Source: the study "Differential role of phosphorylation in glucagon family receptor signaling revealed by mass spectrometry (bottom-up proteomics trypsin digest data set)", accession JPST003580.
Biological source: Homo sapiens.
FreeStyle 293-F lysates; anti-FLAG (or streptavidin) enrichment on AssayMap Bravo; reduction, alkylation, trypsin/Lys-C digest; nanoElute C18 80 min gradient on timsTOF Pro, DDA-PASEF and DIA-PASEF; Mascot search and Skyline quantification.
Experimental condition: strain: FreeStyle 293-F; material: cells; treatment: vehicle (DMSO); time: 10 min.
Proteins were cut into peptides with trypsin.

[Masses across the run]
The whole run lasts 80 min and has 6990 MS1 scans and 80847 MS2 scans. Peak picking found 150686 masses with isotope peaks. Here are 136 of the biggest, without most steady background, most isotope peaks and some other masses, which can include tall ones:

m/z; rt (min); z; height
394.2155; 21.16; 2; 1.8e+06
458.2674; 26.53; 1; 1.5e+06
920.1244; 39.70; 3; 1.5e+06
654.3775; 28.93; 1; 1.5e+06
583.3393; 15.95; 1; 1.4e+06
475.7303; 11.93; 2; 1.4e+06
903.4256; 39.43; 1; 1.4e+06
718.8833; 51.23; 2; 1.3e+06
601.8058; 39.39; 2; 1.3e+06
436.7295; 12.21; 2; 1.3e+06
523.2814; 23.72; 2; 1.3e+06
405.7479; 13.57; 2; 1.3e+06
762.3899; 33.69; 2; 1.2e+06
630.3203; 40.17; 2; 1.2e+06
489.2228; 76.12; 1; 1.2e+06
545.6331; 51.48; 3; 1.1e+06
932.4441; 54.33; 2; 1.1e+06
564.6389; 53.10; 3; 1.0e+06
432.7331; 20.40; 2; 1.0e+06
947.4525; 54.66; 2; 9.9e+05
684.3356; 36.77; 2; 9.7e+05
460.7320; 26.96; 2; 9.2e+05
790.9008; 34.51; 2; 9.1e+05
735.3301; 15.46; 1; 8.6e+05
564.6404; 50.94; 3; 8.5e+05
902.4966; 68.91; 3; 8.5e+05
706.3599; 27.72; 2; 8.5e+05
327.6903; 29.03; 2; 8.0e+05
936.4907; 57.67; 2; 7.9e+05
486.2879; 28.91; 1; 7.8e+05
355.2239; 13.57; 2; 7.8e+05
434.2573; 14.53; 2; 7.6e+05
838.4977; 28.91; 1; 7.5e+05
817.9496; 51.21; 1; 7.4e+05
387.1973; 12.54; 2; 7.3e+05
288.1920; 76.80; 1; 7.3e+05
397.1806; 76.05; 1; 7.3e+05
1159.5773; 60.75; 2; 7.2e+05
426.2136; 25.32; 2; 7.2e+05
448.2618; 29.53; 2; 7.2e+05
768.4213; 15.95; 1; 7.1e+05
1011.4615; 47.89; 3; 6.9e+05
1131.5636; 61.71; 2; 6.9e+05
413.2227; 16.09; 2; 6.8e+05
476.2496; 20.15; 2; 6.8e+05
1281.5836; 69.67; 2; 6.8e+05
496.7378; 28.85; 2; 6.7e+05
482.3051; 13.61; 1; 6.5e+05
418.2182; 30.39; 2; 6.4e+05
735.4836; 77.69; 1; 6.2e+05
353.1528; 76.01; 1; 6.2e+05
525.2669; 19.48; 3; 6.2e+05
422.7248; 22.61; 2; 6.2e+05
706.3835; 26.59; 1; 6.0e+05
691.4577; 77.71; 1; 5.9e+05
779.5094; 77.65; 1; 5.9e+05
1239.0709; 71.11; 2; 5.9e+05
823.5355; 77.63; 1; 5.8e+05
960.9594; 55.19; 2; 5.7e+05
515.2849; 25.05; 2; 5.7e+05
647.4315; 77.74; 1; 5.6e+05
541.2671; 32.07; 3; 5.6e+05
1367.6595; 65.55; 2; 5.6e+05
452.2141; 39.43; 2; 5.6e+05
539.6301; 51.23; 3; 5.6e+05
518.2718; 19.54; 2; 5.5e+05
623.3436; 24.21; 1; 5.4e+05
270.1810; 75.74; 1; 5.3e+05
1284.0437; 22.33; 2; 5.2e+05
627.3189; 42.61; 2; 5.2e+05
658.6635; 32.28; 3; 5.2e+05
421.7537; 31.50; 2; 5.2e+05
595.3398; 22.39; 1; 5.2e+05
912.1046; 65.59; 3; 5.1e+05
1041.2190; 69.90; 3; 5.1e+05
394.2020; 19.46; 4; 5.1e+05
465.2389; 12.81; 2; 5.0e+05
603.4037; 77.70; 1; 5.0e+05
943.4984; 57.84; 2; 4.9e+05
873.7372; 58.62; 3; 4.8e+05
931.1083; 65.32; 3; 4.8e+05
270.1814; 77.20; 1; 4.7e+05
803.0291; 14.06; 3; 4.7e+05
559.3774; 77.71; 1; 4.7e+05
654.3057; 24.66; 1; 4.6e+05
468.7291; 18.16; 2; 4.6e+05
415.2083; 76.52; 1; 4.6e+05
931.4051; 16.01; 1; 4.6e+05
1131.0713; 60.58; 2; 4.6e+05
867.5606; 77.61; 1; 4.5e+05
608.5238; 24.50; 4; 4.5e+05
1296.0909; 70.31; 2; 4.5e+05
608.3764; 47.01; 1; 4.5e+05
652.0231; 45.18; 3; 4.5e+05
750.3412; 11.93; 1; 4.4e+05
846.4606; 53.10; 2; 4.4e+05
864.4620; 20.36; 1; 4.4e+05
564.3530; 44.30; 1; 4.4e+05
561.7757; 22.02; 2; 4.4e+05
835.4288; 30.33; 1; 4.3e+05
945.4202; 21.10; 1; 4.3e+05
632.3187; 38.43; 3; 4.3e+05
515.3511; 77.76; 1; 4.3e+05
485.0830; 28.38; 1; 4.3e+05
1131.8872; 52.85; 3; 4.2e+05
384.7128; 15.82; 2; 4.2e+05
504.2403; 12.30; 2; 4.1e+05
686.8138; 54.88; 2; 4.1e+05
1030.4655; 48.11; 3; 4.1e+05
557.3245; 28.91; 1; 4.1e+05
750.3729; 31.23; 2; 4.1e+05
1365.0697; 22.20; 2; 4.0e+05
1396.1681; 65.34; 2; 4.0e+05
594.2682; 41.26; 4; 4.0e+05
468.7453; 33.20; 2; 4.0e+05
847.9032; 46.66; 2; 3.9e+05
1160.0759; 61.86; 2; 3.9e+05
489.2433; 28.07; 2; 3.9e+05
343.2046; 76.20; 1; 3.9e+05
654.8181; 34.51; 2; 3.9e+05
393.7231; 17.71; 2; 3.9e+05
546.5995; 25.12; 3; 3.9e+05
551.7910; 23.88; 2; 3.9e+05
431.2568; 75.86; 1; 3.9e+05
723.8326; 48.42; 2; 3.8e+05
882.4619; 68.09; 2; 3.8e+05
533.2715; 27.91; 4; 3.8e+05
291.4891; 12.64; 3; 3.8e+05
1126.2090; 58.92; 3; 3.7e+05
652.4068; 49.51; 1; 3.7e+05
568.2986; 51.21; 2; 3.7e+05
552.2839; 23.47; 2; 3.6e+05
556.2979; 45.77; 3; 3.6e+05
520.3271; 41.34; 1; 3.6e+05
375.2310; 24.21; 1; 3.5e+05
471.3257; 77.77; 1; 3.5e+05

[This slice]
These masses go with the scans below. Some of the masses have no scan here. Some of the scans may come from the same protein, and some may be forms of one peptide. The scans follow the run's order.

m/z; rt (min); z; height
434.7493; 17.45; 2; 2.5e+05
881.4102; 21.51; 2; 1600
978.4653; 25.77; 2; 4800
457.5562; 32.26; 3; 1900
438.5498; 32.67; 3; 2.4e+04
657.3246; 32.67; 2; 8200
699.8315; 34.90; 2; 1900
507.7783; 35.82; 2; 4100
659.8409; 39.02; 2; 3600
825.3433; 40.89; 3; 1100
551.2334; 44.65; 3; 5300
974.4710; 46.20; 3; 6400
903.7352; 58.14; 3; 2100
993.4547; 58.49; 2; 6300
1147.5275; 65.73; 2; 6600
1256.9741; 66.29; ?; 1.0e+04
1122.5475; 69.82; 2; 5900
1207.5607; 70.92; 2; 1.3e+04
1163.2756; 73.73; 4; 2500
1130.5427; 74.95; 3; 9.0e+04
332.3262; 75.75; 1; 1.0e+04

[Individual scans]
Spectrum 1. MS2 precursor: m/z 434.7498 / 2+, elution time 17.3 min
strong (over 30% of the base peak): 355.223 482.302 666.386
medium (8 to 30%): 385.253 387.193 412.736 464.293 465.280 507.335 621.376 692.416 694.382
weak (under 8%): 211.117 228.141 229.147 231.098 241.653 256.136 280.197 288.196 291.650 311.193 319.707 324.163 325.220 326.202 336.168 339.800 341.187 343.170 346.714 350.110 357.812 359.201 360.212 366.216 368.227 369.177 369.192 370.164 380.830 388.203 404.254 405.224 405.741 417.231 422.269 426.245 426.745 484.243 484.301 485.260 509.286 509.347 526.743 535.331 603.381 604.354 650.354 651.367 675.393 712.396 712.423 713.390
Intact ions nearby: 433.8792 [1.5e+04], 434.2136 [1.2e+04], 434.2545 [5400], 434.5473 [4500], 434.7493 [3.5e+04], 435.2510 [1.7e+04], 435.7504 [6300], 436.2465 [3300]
Top candidate: (ac)-TSRPPLR, about even, 50%; (ac)-TRSPPLR, less likely, 25%
Interpreted peaks under the best match:
482.302 → y4
666.386 → a6
621.376 → y5-NH3
387.193 → b3
465.280 → y4-NH3
385.253 → y3
694.382 → b6
464.293 → y4-H2O
359.201 → a3
241.653 → y4++
484.243 → b4
311.193 → y5-NH3++
319.707 → y5++
368.227 → y3-NH3
370.164 → b3-NH3
369.192 → b3-H2O
426.245 → p-NH3++
231.098 → b2
288.196 → y2

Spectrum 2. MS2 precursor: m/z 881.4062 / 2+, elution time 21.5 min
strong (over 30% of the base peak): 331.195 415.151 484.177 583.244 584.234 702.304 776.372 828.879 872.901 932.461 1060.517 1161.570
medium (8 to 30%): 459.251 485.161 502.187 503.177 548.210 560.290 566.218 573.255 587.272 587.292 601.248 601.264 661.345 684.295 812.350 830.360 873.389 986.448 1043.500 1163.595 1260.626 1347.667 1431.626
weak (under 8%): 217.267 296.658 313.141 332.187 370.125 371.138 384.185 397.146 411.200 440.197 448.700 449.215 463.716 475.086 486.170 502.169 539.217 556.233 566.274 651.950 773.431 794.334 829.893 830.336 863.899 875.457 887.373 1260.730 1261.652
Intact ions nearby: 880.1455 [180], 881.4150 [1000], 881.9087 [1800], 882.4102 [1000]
Top candidate: (cam)-ADGNSVTQGVDTTQPSK, about even, 55%; AD(cam)GNSVTQGVDTTQPSK, less likely, 5%
Interpreted peaks under the best match:
1161.570 → y11
583.244 → b6-H2O
932.461 → y9
331.195 → y3
415.151 → b4
584.234 → b6-NH3
776.372 → y7
872.901 → p-NH3++
484.177 → b5-H2O
1060.517 → y10
702.304 → b7
502.187 → b5
1260.626 → y12
684.295 → b7-H2O
812.350 → b8-H2O
986.448 → b10
459.251 → y4
573.255 → a6
661.345 → y6
1043.500 → y10-NH3
560.290 → y5
1347.667 → y13
601.264 → b6
1431.626 → b14
830.360 → b8
485.161 → b5-NH3
875.457 → y8
397.146 → b4-H2O
887.373 → b9

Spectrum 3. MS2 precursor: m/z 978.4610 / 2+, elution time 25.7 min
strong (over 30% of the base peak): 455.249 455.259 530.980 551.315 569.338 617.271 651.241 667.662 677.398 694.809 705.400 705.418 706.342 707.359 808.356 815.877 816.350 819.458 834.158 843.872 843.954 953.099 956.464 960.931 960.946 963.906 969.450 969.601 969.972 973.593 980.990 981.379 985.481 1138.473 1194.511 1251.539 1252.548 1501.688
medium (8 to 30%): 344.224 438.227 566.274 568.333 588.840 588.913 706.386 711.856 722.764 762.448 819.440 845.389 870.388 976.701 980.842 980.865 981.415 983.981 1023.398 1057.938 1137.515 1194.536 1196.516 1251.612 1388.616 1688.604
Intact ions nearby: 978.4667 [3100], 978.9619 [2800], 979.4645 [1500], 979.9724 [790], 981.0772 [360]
Top candidate: (cam)-VLGQLHGGPSSC(cam)SATGTNR, less likely, 30%
Interpreted peaks:
969.450 → p-H2O++
969.972 → p-NH3++
705.400 → b6
1194.511 → y12
843.872 → y17++
706.342 → y7
1501.688 → y15
617.271 → y13-H2O++
455.259 → b4
1252.548 → y13 iso1
551.315 → b5-NH3
1251.539 → y13
694.809 → y14++
1023.398 → y10-NH3
438.227 → b4-NH3
1388.616 → y14
819.440 → b8
1137.515 → y11

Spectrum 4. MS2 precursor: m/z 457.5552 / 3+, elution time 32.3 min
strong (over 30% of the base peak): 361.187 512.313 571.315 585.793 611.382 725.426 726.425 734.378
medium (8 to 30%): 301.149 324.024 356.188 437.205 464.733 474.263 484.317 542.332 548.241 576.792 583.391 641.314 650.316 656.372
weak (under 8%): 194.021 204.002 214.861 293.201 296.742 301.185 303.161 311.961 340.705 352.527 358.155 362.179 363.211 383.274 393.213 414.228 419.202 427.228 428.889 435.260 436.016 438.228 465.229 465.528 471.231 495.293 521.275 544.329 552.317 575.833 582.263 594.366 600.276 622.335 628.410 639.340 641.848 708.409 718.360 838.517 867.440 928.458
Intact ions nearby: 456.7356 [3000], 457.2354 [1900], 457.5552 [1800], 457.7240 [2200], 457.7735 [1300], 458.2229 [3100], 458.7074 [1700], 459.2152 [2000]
Top candidate: AEELH(cam)YPLGER, highly likely, 90%
Interpreted peaks:
571.315 → y5
734.378 → y6
585.793 → y9++
361.187 → y3
650.316 → y10++
464.733 → y7++
641.314 → y10-H2O++
474.263 → y4
576.792 → y9-H2O++
521.275 → y8++
471.231 → internal LH(cam)Y
928.458 → y7
600.276 → internal ELH(cam)Y

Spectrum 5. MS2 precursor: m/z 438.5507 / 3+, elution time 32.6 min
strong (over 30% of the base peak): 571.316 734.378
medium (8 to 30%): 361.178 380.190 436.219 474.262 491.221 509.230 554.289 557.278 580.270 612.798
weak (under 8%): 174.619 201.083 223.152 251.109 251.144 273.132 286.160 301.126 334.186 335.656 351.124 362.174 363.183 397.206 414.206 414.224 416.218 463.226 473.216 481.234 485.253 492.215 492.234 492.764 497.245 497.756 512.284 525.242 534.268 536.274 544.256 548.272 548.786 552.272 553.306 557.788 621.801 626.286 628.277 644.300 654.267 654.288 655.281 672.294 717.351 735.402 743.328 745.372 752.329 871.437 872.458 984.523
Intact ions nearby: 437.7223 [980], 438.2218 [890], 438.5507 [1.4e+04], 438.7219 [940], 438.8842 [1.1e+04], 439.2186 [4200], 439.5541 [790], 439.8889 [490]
Relative to scan 4, this peptide measures about 57.01 Da lighter. Recurring here: that scan's y3, y4, y5 and y6. Moved by the same mass, divided by the ion's charge: that scan's y7 to 871.437, y7++ to 436.219, y8++ to 492.764, y9++ to 557.278, y10++ to 621.801.
Top candidate: AEELHYPLGER, almost certain, 99%
Interpreted peaks:
571.316 → y5
734.378 → y6
436.219 → y7++
361.178 → y3
380.190 → internal ELH
557.278 → y9++
474.262 → y4
580.270 → b5
509.230 → internal EELH
554.289 → y5-NH3
612.798 → y10-H2O++
871.437 → y7
552.272 → a5
621.801 → y10++
548.272 → y9-H2O++
273.132 → internal HY-CO
301.126 → internal HY
414.206 → internal LHY
492.764 → y8++
286.160 → y5++
553.306 → y5-H2O
984.523 → y8
201.083 → b2
717.351 → y6-NH3
743.328 → b6
397.206 → internal PLGE

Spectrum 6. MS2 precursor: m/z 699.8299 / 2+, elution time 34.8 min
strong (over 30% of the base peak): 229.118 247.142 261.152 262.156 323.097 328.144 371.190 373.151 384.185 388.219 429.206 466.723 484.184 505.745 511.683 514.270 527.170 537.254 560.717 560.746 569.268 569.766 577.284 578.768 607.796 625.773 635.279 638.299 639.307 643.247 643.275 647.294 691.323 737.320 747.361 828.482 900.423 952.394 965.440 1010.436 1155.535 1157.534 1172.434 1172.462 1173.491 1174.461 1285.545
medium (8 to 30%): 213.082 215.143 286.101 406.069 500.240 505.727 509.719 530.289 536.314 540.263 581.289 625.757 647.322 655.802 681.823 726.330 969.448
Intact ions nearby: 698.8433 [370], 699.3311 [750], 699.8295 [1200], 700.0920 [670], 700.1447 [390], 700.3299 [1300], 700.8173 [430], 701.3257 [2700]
Top candidate: IEQQGGFTFENK as its M+1 isotope, about even, 45%; IEQQ(deam)GGFTFENK, less likely, 10%
Interpreted peaks under the best match:
569.766 → y10-NH3++
569.268 → y10-H2O++
261.152 → y2
371.190 → b3
1155.535 → y10
384.185 → y6-H2O++
505.727 → y9-NH3++
215.143 → a2

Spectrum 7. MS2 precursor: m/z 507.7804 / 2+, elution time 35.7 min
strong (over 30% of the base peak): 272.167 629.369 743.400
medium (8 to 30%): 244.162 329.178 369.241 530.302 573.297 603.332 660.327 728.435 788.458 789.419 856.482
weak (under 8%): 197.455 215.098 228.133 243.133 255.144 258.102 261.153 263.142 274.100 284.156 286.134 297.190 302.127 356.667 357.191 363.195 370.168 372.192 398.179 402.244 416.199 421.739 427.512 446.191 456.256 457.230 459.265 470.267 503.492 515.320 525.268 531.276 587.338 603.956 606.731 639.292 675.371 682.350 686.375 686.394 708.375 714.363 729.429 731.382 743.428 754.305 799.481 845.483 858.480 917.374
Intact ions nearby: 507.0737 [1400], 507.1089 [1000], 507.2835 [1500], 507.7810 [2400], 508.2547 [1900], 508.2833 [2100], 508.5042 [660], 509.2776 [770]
Top candidate: (cam)-TIGISVDPR, highly likely, 90%
Interpreted peaks:
743.400 → b7
272.167 → y2
244.162 → a2
329.178 → b3
573.297 → y5
856.482 → y8
686.375 → y6
255.144 → y2-NH3
363.195 → y7-H2O++
370.168 → y3-NH3

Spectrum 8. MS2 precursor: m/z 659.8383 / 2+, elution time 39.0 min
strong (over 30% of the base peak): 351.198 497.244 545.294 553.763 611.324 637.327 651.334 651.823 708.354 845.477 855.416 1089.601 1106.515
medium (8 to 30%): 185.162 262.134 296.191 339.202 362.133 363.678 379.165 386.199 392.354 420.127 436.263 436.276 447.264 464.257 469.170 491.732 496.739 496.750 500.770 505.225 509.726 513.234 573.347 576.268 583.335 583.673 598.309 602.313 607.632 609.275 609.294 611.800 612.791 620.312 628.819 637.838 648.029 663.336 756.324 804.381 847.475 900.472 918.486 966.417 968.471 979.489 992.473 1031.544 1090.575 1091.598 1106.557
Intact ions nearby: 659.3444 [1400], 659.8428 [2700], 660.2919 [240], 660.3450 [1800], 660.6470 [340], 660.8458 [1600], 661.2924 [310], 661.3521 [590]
Top candidate: no peptide assigned

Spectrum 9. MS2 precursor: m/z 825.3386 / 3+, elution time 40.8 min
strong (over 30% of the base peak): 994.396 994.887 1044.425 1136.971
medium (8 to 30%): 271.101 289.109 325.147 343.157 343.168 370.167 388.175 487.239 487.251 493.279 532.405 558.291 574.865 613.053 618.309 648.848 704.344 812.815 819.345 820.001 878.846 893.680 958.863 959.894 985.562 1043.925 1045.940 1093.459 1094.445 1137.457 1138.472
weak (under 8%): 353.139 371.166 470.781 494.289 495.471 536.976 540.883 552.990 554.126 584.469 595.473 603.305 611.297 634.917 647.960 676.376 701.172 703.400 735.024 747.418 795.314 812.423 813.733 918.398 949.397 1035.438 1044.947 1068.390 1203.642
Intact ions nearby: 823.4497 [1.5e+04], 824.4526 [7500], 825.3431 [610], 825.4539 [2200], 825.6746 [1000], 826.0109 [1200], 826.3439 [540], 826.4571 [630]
Top candidate: (cam)-GSSVVAYEGQSWHDYC(cam)FHC(cam)K, less likely, 35%
Interpreted peaks:
1044.425 → y16++ iso1
994.396 → y15++
1136.971 → y18++
1043.925 → y16++
370.167 → b4-H2O
1093.459 → y17++
958.863 → y14++
289.109 → b3
812.815 → y12++
819.345 → p-H2O+++
271.101 → b3-H2O
388.175 → b4
558.291 → b6
487.251 → b5

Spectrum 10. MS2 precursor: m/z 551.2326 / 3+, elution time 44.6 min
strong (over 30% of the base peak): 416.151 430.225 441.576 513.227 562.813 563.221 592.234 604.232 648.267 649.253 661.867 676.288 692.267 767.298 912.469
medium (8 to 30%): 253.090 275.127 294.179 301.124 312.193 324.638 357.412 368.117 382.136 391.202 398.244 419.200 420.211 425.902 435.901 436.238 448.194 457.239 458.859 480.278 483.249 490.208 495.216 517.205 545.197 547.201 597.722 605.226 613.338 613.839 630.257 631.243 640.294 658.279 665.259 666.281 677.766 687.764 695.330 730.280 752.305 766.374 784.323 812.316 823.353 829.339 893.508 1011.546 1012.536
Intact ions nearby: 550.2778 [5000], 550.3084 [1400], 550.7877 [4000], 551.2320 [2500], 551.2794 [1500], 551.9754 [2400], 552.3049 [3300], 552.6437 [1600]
Top candidate: QLH(cam)DDYFYHDEL, less likely, 25%; (cam)-QLHDDYFYHDEL, less likely, 10%
Interpreted peaks under the best match:
649.253 → b5-NH3
676.288 → y5
513.227 → y4
416.151 → internal YHD
648.267 → b5-H2O
563.221 → internal FYHD
382.136 → internal HDE
823.353 → y6
324.638 → b5-H2O++
687.764 → b10-NH3++
812.316 → b6-NH3
448.194 → internal FYH
419.200 → b3-NH3
545.197 → internal YHDE
658.279 → y5-H2O
666.281 → b5
829.339 → b6
630.257 → b9-NH3++
495.216 → y4-H2O

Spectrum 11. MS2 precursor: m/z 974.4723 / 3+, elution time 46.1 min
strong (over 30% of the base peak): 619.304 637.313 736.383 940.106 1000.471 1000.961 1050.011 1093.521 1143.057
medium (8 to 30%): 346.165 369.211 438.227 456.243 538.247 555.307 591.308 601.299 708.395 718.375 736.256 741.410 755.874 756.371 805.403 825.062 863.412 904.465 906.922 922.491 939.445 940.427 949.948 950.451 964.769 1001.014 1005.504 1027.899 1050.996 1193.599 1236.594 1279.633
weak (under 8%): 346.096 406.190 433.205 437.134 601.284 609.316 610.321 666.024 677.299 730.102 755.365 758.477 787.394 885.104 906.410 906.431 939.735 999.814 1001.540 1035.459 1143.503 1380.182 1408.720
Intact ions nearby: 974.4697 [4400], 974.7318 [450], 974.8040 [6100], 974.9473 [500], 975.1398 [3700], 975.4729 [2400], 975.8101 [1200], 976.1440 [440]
Top candidate: YSLSSVVSVTSSSQPVTC(cam)NVAHPATNTK, highly likely, 90%
Interpreted peaks:
1093.521 → y21++
1143.057 → y22++
1000.471 → y19++
637.313 → b6
736.383 → b7
619.304 → b6-H2O
1050.011 → y20++
950.451 → y18++ iso1
718.375 → b7-H2O
949.948 → y18++
904.465 → b9-H2O
1279.633 → y25++
756.371 → y14++ iso2
922.491 → b9
805.403 → b8-H2O
538.247 → b5
755.874 → y14++ iso1
755.365 → y14++
433.205 → b4-H2O
609.316 → a6
906.431 → y17++

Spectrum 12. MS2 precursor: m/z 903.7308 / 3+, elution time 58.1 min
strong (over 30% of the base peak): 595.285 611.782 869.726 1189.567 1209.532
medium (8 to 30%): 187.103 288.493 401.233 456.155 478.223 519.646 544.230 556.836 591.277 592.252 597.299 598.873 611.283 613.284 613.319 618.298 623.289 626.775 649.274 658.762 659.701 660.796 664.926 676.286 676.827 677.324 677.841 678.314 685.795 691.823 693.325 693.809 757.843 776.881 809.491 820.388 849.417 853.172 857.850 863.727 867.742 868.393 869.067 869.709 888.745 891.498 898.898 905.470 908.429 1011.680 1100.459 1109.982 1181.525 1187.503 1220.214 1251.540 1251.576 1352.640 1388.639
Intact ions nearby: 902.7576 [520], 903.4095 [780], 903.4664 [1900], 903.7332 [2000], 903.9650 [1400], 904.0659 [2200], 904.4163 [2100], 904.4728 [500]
Top candidate: no reliable match

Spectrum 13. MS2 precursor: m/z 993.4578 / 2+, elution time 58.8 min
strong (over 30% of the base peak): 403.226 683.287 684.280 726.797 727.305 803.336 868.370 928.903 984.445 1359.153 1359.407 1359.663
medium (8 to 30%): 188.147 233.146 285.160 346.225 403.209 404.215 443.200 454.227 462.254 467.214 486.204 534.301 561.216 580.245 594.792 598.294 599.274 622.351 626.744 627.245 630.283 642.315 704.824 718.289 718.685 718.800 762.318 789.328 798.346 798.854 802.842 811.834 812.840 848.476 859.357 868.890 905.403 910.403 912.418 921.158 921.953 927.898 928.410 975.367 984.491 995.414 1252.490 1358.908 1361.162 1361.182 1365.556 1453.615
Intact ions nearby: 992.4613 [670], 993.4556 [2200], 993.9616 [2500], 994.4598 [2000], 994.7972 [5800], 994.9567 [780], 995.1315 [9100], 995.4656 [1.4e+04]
Top candidate: TPQNSADC(cam)TYNLSSTLTL, highly likely, 90%
Interpreted peaks:
984.445 → p-H2O++
1365.556 → b12
599.274 → b6
975.367 → b9
233.146 → y2
1252.490 → b11
534.301 → y5
848.476 → y8
346.225 → y3

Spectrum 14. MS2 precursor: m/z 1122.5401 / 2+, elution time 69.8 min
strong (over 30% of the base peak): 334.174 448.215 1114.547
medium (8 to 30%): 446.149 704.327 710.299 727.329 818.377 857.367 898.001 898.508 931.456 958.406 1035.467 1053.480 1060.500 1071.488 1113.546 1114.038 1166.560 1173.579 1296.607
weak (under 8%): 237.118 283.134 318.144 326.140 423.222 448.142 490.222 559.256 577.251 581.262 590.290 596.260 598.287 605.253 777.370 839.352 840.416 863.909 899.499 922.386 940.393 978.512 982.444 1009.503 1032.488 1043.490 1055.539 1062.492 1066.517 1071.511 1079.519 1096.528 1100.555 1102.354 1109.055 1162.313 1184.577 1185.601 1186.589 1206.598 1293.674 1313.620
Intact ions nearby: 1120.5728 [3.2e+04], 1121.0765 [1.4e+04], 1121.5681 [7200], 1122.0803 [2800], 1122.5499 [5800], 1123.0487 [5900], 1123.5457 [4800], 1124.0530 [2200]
Top candidate: ATYATSDFTLLELNNAANPAF, almost certain, 99%
Interpreted peaks:
334.174 → y3
448.215 → y4
1114.547 → p-NH3++ iso1
1053.480 → b10-H2O
1173.579 → y11
1060.500 → y10
958.406 → b9
710.299 → b7
931.456 → y9
1114.038 → p-NH3++
1071.488 → b10
1166.560 → b11-H2O
818.377 → y8
704.327 → y7
857.367 → b8
1113.546 → p-H2O++
1184.577 → b11
1043.490 → y10-NH3
590.290 → y6
940.393 → b9-H2O
839.352 → b8-H2O
237.118 → y2
490.222 → b5-H2O
318.144 → b3-H2O
577.251 → b6-H2O
1313.620 → b12

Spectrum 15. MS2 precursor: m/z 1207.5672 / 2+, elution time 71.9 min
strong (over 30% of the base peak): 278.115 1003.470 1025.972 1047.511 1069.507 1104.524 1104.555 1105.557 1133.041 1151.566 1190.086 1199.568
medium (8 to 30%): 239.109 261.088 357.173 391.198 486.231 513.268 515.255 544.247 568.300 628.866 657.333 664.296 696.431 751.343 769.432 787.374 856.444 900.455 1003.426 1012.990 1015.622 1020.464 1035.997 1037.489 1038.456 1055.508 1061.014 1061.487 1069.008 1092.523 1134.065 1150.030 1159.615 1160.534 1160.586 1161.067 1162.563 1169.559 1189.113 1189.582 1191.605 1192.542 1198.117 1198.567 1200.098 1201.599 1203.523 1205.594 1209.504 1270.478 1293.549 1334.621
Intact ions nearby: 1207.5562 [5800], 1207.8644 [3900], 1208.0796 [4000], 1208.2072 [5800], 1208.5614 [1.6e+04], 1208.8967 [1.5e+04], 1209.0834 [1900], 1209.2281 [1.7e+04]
Top candidate: KIDLDSDGFLTESELSSWIQM, highly likely, 90%
Interpreted peaks:
278.115 → y2
1133.041 → b20++
1069.507 → b19++ iso1
1003.470 → b18-H2O++
1105.557 → b10 iso1
1104.555 → b10
664.296 → y5
1198.567 → p-H2O++
751.343 → y6
261.088 → y2-NH3
515.255 → internal SWIQ
1205.594 → b11
1069.008 → b19++
787.374 → b7
568.300 → b5-NH3
391.198 → y3
1334.621 → b12
1293.549 → y11-NH3

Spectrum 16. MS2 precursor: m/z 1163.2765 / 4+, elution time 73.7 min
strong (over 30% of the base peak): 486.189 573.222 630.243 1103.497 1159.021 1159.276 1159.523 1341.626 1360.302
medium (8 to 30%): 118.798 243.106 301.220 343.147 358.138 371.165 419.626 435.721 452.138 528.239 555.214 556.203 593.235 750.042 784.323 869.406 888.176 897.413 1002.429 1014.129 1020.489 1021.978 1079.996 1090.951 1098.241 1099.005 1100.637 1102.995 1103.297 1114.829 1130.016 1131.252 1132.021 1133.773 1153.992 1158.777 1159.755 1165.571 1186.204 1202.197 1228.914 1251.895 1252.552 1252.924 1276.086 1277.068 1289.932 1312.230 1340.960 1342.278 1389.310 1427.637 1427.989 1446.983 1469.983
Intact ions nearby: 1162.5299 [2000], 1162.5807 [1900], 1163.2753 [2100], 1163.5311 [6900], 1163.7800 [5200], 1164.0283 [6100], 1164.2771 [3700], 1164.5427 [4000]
Top candidate: (cam)-ANQDSGPGLSLEEFIAFEHPEEVDYMTEFVIQEALEEHDK, about even, 40%
Interpreted peaks:
1159.523 → p-NH3++++ iso2
1159.276 → p-NH3++++ iso1
486.189 → b4
1159.021 → p-NH3++++
573.222 → b5
630.243 → b6
897.413 → b9
371.165 → b3
1340.960 → y34+++
1251.895 → y31+++
1158.777 → p-H2O++++
556.203 → b5-NH3
243.106 → b2
555.214 → b5-H2O
528.239 → y4
1099.005 → b20++
784.323 → b8
1276.086 → y21++
869.406 → a9
1469.983 → y38+++

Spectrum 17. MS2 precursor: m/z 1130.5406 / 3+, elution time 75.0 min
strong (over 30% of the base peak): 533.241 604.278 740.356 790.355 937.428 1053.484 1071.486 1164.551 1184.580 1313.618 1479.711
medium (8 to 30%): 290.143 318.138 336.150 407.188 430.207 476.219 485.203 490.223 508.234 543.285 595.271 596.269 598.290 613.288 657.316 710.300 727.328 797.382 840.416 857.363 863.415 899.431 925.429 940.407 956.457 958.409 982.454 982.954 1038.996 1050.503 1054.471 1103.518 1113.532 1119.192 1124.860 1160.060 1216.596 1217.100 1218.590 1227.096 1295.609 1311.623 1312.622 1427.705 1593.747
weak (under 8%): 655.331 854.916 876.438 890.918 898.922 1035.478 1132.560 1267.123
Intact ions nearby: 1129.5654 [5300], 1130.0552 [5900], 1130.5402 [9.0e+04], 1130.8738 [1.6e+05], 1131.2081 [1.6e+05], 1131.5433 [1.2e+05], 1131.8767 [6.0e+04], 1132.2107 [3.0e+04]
Relative to scan 14, this peptide measures about 1145.53 Da heavier. Recurring here: that scan's b7, b8, b9, b10, b11 and b12. Shifted by that mass: scan 14's y3 to 1479.711 (y12 here), y4 to 1593.747 (y13 here).
Top candidate: ATYATSDFTLLELNNAANPAFNLFWAGWDR, almost certain, 99%
Interpreted peaks:
533.241 → y4
604.278 → y5
790.355 → y6
937.428 → y7
740.356 → y12++
1479.711 → y12
1184.580 → b11
1164.551 → y9
1313.618 → b12
1071.486 → b10
1053.484 → b10-H2O
407.188 → b4
1103.518 → y19++
1124.860 → p-NH3+++
290.143 → y2
508.234 → b5
476.219 → y3
1038.996 → y18++
1312.622 → y10 iso1
1160.060 → y20++
710.300 → b7
857.363 → b8
1217.100 → y21++ iso1
958.409 → b9
1311.623 → y10
982.954 → y17++ iso1
797.382 → y13++
940.407 → b9-H2O
1593.747 → y13
1050.503 → y8
543.285 → internal PAFNL
318.138 → b3-H2O
490.223 → b5-H2O
982.454 → y17++
595.271 → b6
1216.596 → y21++
925.429 → y16++
1295.609 → b12-H2O
336.150 → b3
430.207 → internal NPAF
1267.123 → y22++

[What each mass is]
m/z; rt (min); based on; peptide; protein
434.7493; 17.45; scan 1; (ac)-TSRPPLR (only a guess); -
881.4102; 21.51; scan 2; (cam)-ADGNSVTQGVDTTQPSK (uncertain); -
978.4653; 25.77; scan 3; (cam)-VLGQLHGGPSSC(cam)SATGTNR (only a guess); Protease 1 (P15636) of Achromobacter lyticus, a contaminant, if the peptide is right
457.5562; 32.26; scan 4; AEELH(cam)YPLGER; RCN2
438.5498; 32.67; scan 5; AEELHYPLGER; RCN2
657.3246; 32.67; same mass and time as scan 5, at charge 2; AEELHYPLGER; RCN2
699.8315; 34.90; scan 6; IEQQGGFTFENK as its M+1 isotope (only a guess); IPO8, if the peptide is right
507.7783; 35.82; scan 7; (cam)-TIGISVDPR; RPL13
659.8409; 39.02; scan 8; unknown; -
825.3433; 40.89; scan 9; (cam)-GSSVVAYEGQSWHDYC(cam)FHC(cam)K (only a guess); FHL1 (or a close relative), if the peptide is right
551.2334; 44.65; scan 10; QLH(cam)DDYFYHDEL (only a guess); RCN2, if the peptide is right
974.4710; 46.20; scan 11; YSLSSVVSVTSSSQPVTC(cam)NVAHPATNTK; -
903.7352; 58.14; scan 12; unknown; -
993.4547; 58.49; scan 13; TPQNSADC(cam)TYNLSSTLTL; -
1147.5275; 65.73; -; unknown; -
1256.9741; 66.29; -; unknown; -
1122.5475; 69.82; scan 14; ATYATSDFTLLELNNAANPAF; Protease 1 (P15636) of Achromobacter lyticus, a contaminant
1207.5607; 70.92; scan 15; KIDLDSDGFLTESELSSWIQM; RCN2
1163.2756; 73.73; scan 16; (cam)-ANQDSGPGLSLEEFIAFEHPEEVDYMTEFVIQEALEEHDK (only a guess); RCN2, if the peptide is right
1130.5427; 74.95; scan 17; ATYATSDFTLLELNNAANPAFNLFWAGWDR; Protease 1 (P15636) of Achromobacter lyticus, a contaminant
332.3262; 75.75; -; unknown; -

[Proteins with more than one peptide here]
- Scans 4, 5 and 15: 2 peptides of Reticulocalbin-2 (RCN2, Q14257). These scans cover residues 25-35 and 72-92 of its 317 residues. Scans 10 and 16 may belong here too.
- Scans 14 and 17: 2 peptides of Protease 1 (P15636, Achromobacter lyticus), a common contaminant. These scans cover residues 312-341 of its 653 residues. Scan 3 may belong here too.